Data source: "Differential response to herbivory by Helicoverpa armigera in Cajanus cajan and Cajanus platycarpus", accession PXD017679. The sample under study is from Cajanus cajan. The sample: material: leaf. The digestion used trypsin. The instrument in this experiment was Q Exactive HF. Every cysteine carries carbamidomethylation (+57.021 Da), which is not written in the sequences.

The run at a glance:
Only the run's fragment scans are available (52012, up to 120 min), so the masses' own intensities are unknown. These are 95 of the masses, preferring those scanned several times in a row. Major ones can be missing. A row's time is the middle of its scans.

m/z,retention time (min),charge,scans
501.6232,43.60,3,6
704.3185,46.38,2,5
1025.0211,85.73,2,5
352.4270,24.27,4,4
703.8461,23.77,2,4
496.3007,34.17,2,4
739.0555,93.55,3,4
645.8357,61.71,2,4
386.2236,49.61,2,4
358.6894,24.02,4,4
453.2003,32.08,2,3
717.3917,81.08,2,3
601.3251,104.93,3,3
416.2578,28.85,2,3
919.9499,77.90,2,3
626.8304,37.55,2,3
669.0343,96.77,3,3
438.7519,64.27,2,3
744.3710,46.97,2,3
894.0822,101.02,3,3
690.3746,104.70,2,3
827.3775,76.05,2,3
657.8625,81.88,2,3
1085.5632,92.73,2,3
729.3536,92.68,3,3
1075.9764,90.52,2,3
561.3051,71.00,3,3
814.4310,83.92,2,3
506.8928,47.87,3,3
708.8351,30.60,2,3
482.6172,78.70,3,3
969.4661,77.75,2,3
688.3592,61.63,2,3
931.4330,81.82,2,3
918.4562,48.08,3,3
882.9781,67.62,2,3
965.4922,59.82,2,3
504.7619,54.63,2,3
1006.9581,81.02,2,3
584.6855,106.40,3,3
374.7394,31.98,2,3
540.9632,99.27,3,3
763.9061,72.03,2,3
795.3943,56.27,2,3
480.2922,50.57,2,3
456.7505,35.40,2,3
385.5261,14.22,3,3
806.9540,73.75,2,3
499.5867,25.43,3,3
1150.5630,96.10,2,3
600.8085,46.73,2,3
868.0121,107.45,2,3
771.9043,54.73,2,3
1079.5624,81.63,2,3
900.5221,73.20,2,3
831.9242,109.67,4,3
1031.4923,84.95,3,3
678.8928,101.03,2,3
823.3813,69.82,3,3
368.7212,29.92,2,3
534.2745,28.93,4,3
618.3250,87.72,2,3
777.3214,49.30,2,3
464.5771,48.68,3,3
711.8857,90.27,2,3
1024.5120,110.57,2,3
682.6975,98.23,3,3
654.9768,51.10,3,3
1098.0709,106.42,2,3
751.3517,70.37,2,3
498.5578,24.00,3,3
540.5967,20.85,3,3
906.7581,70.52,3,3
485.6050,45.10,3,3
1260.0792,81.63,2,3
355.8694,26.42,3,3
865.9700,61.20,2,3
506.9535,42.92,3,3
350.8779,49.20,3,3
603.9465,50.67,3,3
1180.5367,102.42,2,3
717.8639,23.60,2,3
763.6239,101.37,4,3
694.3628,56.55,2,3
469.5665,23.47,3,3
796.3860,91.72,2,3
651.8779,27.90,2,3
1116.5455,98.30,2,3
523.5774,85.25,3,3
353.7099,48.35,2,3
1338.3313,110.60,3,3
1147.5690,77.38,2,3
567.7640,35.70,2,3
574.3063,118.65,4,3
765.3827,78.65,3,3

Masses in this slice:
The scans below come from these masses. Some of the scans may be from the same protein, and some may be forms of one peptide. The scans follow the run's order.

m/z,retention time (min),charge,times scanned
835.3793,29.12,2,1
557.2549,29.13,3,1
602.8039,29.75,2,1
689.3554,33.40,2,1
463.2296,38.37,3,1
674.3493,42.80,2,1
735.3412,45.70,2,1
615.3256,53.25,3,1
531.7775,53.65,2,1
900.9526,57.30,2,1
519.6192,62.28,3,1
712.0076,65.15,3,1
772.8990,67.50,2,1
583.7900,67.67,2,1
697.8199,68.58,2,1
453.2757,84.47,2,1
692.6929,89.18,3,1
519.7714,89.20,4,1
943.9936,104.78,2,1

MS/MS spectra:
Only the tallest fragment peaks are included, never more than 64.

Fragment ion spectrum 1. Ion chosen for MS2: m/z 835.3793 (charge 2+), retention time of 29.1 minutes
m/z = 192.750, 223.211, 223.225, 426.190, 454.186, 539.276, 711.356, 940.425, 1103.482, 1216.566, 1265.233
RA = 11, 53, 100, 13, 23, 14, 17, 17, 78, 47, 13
Possible identities:
1) ANMHIYNDEHAQAR - fairly high
Explained peaks:
426.19: a4
454.19: b4
711.36: y6
940.43: y8
1103.48: y9
1216.57: y10

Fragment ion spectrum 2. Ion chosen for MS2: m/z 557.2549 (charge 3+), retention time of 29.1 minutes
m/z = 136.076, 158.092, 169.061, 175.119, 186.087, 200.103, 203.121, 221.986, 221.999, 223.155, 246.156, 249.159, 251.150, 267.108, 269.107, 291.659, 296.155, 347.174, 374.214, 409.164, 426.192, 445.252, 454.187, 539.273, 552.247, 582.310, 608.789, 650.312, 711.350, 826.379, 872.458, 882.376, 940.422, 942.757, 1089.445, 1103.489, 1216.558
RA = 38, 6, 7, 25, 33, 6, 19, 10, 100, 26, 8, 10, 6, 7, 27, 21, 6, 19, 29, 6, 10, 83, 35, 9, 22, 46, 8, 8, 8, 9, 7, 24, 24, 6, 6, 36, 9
The same neutral mass as scan 1, at another charge and at about the same time. The peaks in common include scan 1's b4, y6, y8 and y9.
Possible identities:
1) ANMHIYNDEHAQAR - high
Explained peaks:
136.08: imm Y
158.09: a2
169.06: b2-NH3
175.12: y1
186.09: b2
200.10: internal AQ
223.16: internal HI-CO
246.16: y2
251.15: internal HI
267.11: internal EH
269.11: internal MH
291.66: y5^2
347.17: y6-H2O^2
374.21: y3
426.19: a4
445.25: y4
454.19: b4
552.25: y9^2
582.31: y5
608.79: y10^2
711.35: y6
826.38: y7
940.42: y8
1103.49: y9

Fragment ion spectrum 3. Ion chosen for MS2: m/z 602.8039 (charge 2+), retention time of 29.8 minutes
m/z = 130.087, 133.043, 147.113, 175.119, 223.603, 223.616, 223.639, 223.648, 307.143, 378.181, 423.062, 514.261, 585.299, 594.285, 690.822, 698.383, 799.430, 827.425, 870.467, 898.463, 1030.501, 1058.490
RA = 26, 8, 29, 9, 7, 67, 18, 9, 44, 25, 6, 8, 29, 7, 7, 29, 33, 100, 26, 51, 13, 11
Possible identities:
1) RVEEALEACK - high
Explained peaks:
130.09: y1-NH3
133.04: imm C(cam)
147.11: y1
307.14: y2
378.18: y3
514.26: b4
585.30: b5
594.29: p-NH3^2
698.38: b6
799.43: a7
827.43: b7
870.47: a8
898.46: b8
1030.50: a9
1058.49: b9

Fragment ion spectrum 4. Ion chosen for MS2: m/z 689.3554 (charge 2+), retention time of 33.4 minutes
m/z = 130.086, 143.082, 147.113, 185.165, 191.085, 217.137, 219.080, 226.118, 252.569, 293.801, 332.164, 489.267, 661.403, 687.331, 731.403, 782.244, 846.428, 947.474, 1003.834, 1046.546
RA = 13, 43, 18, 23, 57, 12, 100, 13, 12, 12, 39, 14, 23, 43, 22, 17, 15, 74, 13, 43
Possible identities:
1) SMIVTDNKEVNK - high
Explained peaks:
130.09: y1-NH3
147.11: y1
191.09: a2
219.08: b2
332.16: b3
489.27: y4
731.40: y6
846.43: y7
947.47: y8
1046.55: y9

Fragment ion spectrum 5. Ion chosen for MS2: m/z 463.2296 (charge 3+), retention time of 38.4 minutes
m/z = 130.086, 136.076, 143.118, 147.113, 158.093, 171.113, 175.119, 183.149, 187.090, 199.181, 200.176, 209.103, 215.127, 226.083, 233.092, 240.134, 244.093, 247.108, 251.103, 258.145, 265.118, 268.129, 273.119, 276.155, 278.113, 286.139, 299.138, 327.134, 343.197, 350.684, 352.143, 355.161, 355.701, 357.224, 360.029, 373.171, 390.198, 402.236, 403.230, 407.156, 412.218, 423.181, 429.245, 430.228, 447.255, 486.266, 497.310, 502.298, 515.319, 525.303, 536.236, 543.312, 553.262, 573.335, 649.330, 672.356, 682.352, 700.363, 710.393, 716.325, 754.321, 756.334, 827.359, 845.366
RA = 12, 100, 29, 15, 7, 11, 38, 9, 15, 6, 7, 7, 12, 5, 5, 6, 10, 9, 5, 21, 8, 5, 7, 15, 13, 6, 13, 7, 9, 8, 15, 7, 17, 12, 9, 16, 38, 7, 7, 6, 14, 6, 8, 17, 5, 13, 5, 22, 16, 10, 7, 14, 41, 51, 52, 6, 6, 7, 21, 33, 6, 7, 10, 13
Possible identities:
1) KVDSIEYYNEK - high
Explained peaks:
130.09: y1-NH3
136.08: imm Y
147.11: y1
187.09: y3-NH3^2
200.18: a2
226.08: internal NE-H2O
244.09: internal NE
258.15: y2-H2O
268.13: y4-H2O^2
276.16: y2
278.11: internal YN
299.14: internal YY-CO
327.13: internal YY
343.20: b3
373.17: y3-NH3
390.20: y3
402.24: a4
407.16: internal YNE
412.22: b4-H2O
430.23: b4
515.32: a5
525.30: b5-H2O
536.24: y4-NH3
543.31: b5
553.26: y4
672.36: b6
716.33: y5
827.36: y6-H2O
845.37: y6

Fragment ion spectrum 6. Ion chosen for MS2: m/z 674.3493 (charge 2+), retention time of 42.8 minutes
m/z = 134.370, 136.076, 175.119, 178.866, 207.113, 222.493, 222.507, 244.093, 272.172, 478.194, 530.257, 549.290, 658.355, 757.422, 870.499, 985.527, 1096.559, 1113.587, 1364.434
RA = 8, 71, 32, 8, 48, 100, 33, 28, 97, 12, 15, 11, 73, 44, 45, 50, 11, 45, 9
Possible identities:
1) AYQDLVKEEPR - high
Explained peaks:
136.08: imm Y
175.12: y1
207.11: a2
244.09: internal QD
272.17: y2
478.19: b4
530.26: y4
658.36: y5
757.42: y6
870.50: y7
985.53: y8
1096.56: y9-NH3
1113.59: y9

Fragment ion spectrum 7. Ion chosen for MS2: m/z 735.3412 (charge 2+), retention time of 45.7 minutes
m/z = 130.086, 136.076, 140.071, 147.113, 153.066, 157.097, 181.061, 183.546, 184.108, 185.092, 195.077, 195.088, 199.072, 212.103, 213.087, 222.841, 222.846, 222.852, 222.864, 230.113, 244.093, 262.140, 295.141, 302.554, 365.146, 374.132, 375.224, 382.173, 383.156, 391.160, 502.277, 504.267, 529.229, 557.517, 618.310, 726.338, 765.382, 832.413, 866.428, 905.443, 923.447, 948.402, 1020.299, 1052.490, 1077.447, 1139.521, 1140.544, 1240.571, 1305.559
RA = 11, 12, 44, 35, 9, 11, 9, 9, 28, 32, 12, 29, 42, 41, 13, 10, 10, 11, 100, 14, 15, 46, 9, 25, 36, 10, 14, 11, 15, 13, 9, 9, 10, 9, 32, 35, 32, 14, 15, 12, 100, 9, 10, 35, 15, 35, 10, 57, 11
Possible identities:
1) QTTSEGTFNELDK - high
Explained peaks:
130.09: y1-NH3
147.11: y1
212.10: b2-H2O
213.09: b2-NH3
230.11: b2
244.09: internal NE
262.14: y2
375.22: y3
391.16: internal FNE
504.27: y4
529.23: b5-H2O
618.31: y5
726.34: p-H2O^2
765.38: y6
866.43: y7
905.44: y8-H2O
923.45: y8
948.40: b9-H2O
1052.49: y9
1077.45: b10-H2O
1139.52: y10
1240.57: y11
1305.56: b12-H2O

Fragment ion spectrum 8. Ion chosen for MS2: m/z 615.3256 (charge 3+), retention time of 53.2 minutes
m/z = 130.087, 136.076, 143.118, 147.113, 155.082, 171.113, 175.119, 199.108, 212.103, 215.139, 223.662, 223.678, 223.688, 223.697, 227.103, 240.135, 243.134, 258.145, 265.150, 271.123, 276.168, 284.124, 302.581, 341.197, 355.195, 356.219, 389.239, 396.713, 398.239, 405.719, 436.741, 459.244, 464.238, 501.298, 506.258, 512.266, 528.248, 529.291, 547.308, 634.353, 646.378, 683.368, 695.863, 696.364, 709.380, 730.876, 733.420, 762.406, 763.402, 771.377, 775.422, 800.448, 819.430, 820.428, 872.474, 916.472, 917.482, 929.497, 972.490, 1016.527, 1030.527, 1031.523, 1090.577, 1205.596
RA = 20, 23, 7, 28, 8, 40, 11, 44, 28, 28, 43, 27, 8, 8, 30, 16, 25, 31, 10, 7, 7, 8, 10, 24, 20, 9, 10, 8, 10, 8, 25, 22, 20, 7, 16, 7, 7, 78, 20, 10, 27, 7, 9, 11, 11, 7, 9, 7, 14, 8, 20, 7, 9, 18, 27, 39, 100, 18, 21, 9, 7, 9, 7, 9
Possible identities: unknown
Seems to contain ions of: TPNPGPEFIEK, 2+, precursor 614.81. Ions: y1 147.11, b2 199.11, y3 389.24, y6 762.41, y7 819.43, y8 916.47, y9 1030.53

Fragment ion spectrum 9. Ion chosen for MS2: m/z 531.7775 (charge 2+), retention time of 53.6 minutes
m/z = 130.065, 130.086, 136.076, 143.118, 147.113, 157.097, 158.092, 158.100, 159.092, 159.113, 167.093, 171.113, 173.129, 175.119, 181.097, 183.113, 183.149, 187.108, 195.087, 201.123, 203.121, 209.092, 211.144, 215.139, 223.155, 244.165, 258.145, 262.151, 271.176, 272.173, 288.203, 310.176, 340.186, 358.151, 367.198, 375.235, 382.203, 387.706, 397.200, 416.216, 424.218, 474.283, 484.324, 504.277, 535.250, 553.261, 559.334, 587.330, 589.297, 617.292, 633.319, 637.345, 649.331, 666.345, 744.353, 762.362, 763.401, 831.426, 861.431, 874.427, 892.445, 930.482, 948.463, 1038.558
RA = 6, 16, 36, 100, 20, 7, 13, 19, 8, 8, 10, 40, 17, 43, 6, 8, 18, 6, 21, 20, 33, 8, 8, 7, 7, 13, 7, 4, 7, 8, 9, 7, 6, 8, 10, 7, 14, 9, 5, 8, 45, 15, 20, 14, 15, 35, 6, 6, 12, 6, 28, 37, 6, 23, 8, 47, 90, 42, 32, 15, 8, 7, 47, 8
Possible identities:
1) GLEPLEGGYK - high
Explained peaks:
130.09: y1-NH3
136.08: imm Y
143.12: a2
147.11: y1
171.11: b2
183.15: internal PL-CO
211.14: internal PL
310.18: y2
340.19: internal LEP
367.20: y3
382.20: y7^2
424.22: y4
535.25: y5-H2O
553.26: y5
617.29: internal PLEGGY
666.35: y6
763.40: y7
874.43: y8-H2O
892.45: y8

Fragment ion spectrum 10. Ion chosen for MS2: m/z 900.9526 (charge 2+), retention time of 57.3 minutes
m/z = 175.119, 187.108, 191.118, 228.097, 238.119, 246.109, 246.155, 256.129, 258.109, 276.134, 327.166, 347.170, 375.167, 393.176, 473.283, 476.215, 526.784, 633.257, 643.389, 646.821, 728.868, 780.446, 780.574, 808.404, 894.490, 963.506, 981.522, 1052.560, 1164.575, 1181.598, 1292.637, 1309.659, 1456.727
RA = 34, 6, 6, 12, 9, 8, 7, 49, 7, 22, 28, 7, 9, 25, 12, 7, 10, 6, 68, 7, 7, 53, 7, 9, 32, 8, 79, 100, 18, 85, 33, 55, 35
Possible identities:
1) VSSAFQEASNHGLNIAR - high
Explained peaks:
175.12: y1
187.11: b2
228.10: internal SSA-H2O
246.11: internal SSA
246.16: y2
256.13: b3-H2O
258.11: internal QE
276.13: internal FQ
327.17: b4-H2O
347.17: internal AFQ
393.18: internal SSAF
473.28: y4
476.22: internal AFQE
526.78: y10^2
643.39: y6
646.82: y12-NH3^2
728.87: y13^2
780.45: y7
894.49: y8
963.51: y9-H2O
981.52: y9
1052.56: y10
1164.58: y11-NH3
1181.60: y11
1292.64: y12-NH3
1309.66: y12
1456.73: y13

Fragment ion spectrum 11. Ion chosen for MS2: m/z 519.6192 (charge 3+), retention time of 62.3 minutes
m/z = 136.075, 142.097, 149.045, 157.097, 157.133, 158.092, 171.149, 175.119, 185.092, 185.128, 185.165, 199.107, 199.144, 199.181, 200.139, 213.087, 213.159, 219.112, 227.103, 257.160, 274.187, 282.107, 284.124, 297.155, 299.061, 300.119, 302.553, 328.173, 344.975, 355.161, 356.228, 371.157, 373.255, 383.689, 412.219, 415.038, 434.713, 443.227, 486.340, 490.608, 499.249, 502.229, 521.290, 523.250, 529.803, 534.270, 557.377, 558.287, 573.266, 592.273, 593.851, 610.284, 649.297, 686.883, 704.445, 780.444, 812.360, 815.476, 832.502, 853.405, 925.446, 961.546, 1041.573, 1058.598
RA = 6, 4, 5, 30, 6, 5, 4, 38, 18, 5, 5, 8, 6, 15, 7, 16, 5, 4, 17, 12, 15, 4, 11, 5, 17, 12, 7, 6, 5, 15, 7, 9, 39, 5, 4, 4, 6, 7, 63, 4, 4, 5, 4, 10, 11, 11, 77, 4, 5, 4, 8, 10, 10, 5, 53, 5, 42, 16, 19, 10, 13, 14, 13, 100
Possible identities:
1) SPDAKPEQFAIVVR - high
Explained peaks:
157.10: a2
157.13: internal AI-CO
158.09: y1-NH3
171.15: internal VV-CO
175.12: y1
185.09: b2
185.13: internal AI
185.17: internal IV-CO
199.11: internal PE-CO
199.14: internal VV
200.14: internal AK
213.09: internal PD
213.16: internal IV
219.11: internal FA
227.10: internal PE
257.16: y2-NH3
274.19: y2
282.11: b3-H2O
284.12: internal PDA
300.12: b3
355.16: internal PEQ
356.23: y3-NH3
371.16: b4
373.26: y3
412.22: internal PDAK
486.34: y4
490.61: y13^3
499.25: b5
502.23: internal PEQF
521.29: y9-NH3^2
529.80: y9^2
557.38: y5
573.27: internal PEQFA
593.85: y10^2
686.88: y12^2
704.45: y6
815.48: y7-NH3
832.50: y7
853.41: b8
961.55: y8
1041.57: y9-NH3
1058.60: y9

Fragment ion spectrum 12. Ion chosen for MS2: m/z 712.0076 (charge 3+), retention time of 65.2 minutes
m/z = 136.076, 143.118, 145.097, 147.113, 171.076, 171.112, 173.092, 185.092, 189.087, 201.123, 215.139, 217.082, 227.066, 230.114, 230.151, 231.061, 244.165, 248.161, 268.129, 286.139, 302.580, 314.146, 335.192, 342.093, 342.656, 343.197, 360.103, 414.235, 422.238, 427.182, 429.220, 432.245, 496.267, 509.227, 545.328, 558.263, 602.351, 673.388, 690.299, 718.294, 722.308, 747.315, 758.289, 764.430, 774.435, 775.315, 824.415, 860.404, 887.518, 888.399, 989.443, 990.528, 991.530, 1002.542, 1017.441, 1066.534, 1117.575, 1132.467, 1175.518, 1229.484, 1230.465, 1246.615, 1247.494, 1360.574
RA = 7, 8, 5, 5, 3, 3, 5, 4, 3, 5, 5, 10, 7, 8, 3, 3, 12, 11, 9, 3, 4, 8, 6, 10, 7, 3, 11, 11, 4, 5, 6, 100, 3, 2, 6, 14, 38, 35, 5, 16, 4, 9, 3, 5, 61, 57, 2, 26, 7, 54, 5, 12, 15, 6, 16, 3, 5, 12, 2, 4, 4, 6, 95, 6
Possible identities: not identified

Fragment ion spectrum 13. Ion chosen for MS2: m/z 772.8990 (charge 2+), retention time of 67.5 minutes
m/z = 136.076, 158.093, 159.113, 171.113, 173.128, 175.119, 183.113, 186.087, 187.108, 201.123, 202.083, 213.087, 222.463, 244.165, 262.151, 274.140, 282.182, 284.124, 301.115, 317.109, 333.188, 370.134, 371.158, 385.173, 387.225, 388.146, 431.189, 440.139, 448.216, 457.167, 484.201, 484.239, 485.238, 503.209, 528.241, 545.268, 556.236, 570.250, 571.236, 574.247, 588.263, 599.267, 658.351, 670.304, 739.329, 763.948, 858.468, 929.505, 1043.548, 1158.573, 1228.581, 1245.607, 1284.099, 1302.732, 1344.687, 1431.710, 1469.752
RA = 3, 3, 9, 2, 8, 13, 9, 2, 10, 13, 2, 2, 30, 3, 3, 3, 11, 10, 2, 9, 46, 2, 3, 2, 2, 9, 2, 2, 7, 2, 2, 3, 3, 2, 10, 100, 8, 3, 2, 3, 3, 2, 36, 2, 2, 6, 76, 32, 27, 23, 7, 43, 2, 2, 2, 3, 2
Possible identities: none found

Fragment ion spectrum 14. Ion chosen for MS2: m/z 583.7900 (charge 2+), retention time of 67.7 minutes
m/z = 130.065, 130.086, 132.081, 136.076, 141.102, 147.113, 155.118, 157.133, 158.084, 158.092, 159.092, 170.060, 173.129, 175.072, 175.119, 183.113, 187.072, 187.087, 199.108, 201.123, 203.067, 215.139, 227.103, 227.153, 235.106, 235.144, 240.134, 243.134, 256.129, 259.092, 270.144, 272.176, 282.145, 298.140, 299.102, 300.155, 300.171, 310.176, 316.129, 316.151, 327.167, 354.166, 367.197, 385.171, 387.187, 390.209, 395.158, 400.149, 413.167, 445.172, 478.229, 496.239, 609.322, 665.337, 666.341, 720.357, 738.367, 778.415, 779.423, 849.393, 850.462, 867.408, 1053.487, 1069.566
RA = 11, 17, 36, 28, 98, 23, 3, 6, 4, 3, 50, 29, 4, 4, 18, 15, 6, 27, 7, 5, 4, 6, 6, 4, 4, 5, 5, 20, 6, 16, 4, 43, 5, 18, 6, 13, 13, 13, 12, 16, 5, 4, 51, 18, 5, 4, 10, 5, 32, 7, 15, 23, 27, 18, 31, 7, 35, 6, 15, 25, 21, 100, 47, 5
Possible identities:
1) IWEELEGYK - high
Explained peaks:
130.09: y1-NH3
136.08: imm Y
147.11: y1
159.09: imm W
187.07: internal EG
215.14: internal EL-CO
243.13: internal EL
259.09: internal EE
272.18: a2
282.15: internal LEG-H2O
300.16: internal LEG
300.17: b2
310.18: y2
316.13: internal WE
367.20: y3
445.17: internal WEE
478.23: y4-H2O
496.24: y4
609.32: y5
720.36: y6-H2O
738.37: y6
849.39: y7-H2O
867.41: y7
1053.49: y8
Apparently also in the isolation window: DSIAIGAFGASR, 2+, precursor 582.80. Ions: y1 175.12, b2 203.07, b3 316.15, b4 387.19, y4 390.21, y7 665.34, y8 778.42

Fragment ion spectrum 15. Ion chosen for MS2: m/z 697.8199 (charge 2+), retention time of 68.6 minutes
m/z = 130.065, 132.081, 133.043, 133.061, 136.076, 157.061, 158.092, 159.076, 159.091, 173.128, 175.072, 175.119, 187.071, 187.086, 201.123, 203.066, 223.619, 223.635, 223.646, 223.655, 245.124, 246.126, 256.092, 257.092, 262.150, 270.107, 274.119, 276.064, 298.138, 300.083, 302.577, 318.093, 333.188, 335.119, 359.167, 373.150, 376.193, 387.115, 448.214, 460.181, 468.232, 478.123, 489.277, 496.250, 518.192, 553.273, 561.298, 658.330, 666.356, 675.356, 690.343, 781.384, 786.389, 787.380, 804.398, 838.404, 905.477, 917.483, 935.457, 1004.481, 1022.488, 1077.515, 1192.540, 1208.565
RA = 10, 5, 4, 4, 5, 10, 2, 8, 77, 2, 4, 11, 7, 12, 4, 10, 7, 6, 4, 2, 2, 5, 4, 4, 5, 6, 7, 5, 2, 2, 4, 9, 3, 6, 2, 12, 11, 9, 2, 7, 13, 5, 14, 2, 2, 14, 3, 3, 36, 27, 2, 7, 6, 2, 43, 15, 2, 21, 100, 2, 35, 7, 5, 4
Possible identities:
1) DAWSPGDLGYGTR - high
Explained peaks:
136.08: imm Y
158.09: y1-NH3
159.08: a2
159.09: imm W
175.12: y1
187.07: b2
270.11: internal PGD
274.12: internal WS
333.19: y3
373.15: b3
460.18: b4
468.23: y9^2
496.25: y4
553.27: y5
666.36: y6
781.38: y7
838.40: y8
935.46: y9
1004.48: y10-H2O
1022.49: y10
1208.57: y11
Apparently also in the isolation window: SDDCIEWLNSR, 2+, precursor 697.80. Ions: b2 203.07, y2 262.15, b3 318.09, y3 376.19, b4 478.12, y4 489.28, y5 675.36, y6 804.40, y7 917.48, y8 1077.52, y9 1192.54

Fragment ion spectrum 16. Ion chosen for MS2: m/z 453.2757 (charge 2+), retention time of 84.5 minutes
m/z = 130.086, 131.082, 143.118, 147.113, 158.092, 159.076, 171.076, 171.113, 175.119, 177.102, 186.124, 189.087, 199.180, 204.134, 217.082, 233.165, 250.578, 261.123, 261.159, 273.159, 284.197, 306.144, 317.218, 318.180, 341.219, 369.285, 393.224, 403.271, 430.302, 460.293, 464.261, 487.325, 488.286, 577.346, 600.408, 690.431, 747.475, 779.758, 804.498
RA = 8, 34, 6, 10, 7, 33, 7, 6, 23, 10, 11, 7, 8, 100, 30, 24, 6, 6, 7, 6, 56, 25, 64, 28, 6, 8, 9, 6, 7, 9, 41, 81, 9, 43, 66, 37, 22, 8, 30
Possible identities:
1) TGFLGLIGK - high
Explained peaks:
130.09: y1-NH3
131.08: a2
143.12: internal LG-CO
147.11: y1
159.08: b2
171.11: internal LG
186.12: y2-H2O
204.13: y2
233.17: internal FL-CO
261.16: internal FL
284.20: internal LGL
306.14: b3
317.22: y3
318.18: internal GFL
341.22: internal GLIG
430.30: y4
487.33: y5
600.41: y6
747.48: y7
804.50: y8

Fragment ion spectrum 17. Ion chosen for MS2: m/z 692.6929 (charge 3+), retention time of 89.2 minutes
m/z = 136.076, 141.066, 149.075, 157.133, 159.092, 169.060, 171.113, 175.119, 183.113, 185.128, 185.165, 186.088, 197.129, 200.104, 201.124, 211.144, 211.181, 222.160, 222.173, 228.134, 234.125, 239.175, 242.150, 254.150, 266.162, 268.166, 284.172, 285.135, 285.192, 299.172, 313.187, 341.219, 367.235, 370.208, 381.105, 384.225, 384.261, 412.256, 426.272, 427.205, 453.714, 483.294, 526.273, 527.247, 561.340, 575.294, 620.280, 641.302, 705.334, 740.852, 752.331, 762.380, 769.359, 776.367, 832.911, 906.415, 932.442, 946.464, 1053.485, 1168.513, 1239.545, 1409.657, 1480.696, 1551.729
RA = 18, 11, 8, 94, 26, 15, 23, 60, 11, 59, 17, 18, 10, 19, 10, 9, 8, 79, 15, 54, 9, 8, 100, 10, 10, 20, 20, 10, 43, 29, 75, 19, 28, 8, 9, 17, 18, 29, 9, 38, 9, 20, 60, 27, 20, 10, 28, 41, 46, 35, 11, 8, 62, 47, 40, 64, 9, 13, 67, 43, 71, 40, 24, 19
Possible identities:
1) ALGAVLAAGLADFHQDVHDR - high
Explained peaks:
157.13: a2
171.11: internal LG
175.12: y1
185.13: b2
200.10: internal AAG
228.13: internal GAV
242.15: b3
285.14: internal FH
285.19: a4
313.19: b4
341.22: internal LGAV
384.26: a5
412.26: b5
427.21: y3
453.71: y7^2
526.27: y4
527.25: y8^2
620.28: y10^2
641.30: y5
705.33: y12^2
740.85: y13^2
752.33: y6-NH3
769.36: y6
776.37: y14^2
832.91: y15^2
906.42: y7
1053.49: y8
1168.51: y9
1239.55: y10
1409.66: y12
1480.70: y13
1551.73: y14

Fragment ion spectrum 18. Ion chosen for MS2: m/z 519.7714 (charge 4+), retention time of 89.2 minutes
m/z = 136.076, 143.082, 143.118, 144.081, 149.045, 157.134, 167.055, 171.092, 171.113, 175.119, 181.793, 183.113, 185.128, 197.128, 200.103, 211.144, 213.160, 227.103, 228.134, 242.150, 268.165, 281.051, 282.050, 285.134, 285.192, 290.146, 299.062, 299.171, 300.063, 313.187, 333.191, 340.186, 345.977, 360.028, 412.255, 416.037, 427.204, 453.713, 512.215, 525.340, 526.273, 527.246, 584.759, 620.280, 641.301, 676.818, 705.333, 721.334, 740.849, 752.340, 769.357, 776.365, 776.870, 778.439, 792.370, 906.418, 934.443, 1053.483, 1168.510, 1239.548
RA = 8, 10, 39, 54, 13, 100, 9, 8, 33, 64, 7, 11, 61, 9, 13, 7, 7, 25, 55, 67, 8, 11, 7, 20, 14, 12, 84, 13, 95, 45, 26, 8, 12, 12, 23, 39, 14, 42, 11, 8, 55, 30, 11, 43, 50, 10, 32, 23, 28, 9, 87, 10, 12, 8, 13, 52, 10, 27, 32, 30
Same neutral mass as scan 17, in a different charge state and at about the same time. The peaks in common include scan 17's y8, y8^2, y9, y10, y10^2, y12^2, y13^2 and y14^2.
Possible identities:
1) ALGAVLAAGLADFHQDVHDR - high
Explained peaks:
143.08: internal AA
143.12: internal LG-CO
157.13: a2
171.11: internal LG
175.12: y1
185.13: b2
200.10: internal AAG
213.16: internal VL
228.13: internal GAV
242.15: b3
285.13: internal FH
285.19: a4
290.15: y2
313.19: b4
412.26: b5
427.20: y3
453.71: y7^2
525.34: b6
526.27: y4
527.25: y8^2
584.76: y9^2
620.28: y10^2
641.30: y5
676.82: y11^2
705.33: y12^2
740.85: y13^2
769.36: y6
776.37: y14^2
776.87: y14^2 isotope
906.42: y7
1053.48: y8
1168.51: y9
1239.55: y10

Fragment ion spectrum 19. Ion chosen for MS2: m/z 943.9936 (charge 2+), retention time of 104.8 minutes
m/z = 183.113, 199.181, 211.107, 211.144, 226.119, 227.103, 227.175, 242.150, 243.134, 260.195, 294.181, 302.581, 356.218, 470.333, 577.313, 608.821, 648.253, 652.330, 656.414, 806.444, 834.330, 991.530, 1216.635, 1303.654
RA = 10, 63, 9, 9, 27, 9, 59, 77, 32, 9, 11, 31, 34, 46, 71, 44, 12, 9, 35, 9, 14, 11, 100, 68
Possible identities:
1) LIEVEPEEYEWPLLK - fairly high
Explained peaks:
199.18: a2
211.14: internal PL
227.10: internal EP
227.18: b2
243.13: internal IE
260.20: y2
356.22: b3
470.33: y4
648.25: internal PEEYE
652.33: y10^2
656.41: y5
834.33: internal PEEYEW
1303.65: y10

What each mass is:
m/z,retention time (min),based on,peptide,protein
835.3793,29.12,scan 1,ANMHIYNDEHAQAR,Uncharacterized protein (A0A151TUR6)
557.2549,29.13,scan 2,ANMHIYNDEHAQAR,Uncharacterized protein (A0A151TUR6)
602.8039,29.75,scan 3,RVEEALEACK,Uncharacterized protein (A0A151TUR6)
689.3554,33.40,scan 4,SMIVTDNKEVNK,Membrane protein C24H6.13 (A0A151RRI9)
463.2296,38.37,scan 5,KVDSIEYYNEK,Membrane protein C24H6.13 (A0A151RRI9)
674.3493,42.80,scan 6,AYQDLVKEEPR,Uncharacterized protein (A0A151TUR6)
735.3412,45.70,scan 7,QTTSEGTFNELDK,Membrane protein C24H6.13 (A0A151RRI9)
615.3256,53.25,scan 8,no label,-
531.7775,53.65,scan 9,GLEPLEGGYK,Membrane protein C24H6.13 (A0A151RRI9)
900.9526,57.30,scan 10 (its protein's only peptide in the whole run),VSSAFQEASNHGLNIAR,"mannan endo-1,4-beta-mannosidase (A0A151TC58) (rests on one peptide)"
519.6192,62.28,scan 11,SPDAKPEQFAIVVR,Membrane protein C24H6.13 (A0A151RRI9)
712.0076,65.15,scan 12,no label,-
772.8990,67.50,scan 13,no label,-
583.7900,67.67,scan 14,IWEELEGYK,Membrane protein C24H6.13 (A0A151RRI9)
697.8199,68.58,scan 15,DAWSPGDLGYGTR,Membrane protein C24H6.13 (A0A151RRI9)
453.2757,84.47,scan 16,TGFLGLIGK,Membrane protein C24H6.13 (A0A151RRI9)
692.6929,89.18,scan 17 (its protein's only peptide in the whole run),ALGAVLAAGLADFHQDVHDR,Beta-adaptin-like protein (A0A151TDQ2) (rests on one peptide)
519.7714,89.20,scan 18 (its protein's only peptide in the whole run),ALGAVLAAGLADFHQDVHDR,Beta-adaptin-like protein (A0A151TDQ2) (rests on one peptide)
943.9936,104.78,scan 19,LIEVEPEEYEWPLLK,Uncharacterized protein (A0A151TUR6)

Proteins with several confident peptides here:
- Scans 1, 2, 3, 6 and 19: 4 peptides of Uncharacterized protein (KK1_010032, A0A151TUR6). These scans cover residues 161-189, 226-235 and 266-276 of its 341 residues.
- Scans 4, 5, 7, 9, 11, 14, 15 and 16: 8 peptides of Membrane protein C24H6.13 (KK1_033297, A0A151RRI9). These scans cover residues 45-54, 119-131, 179-192, 222-242, 270-289 and 546-558 of its 722 residues.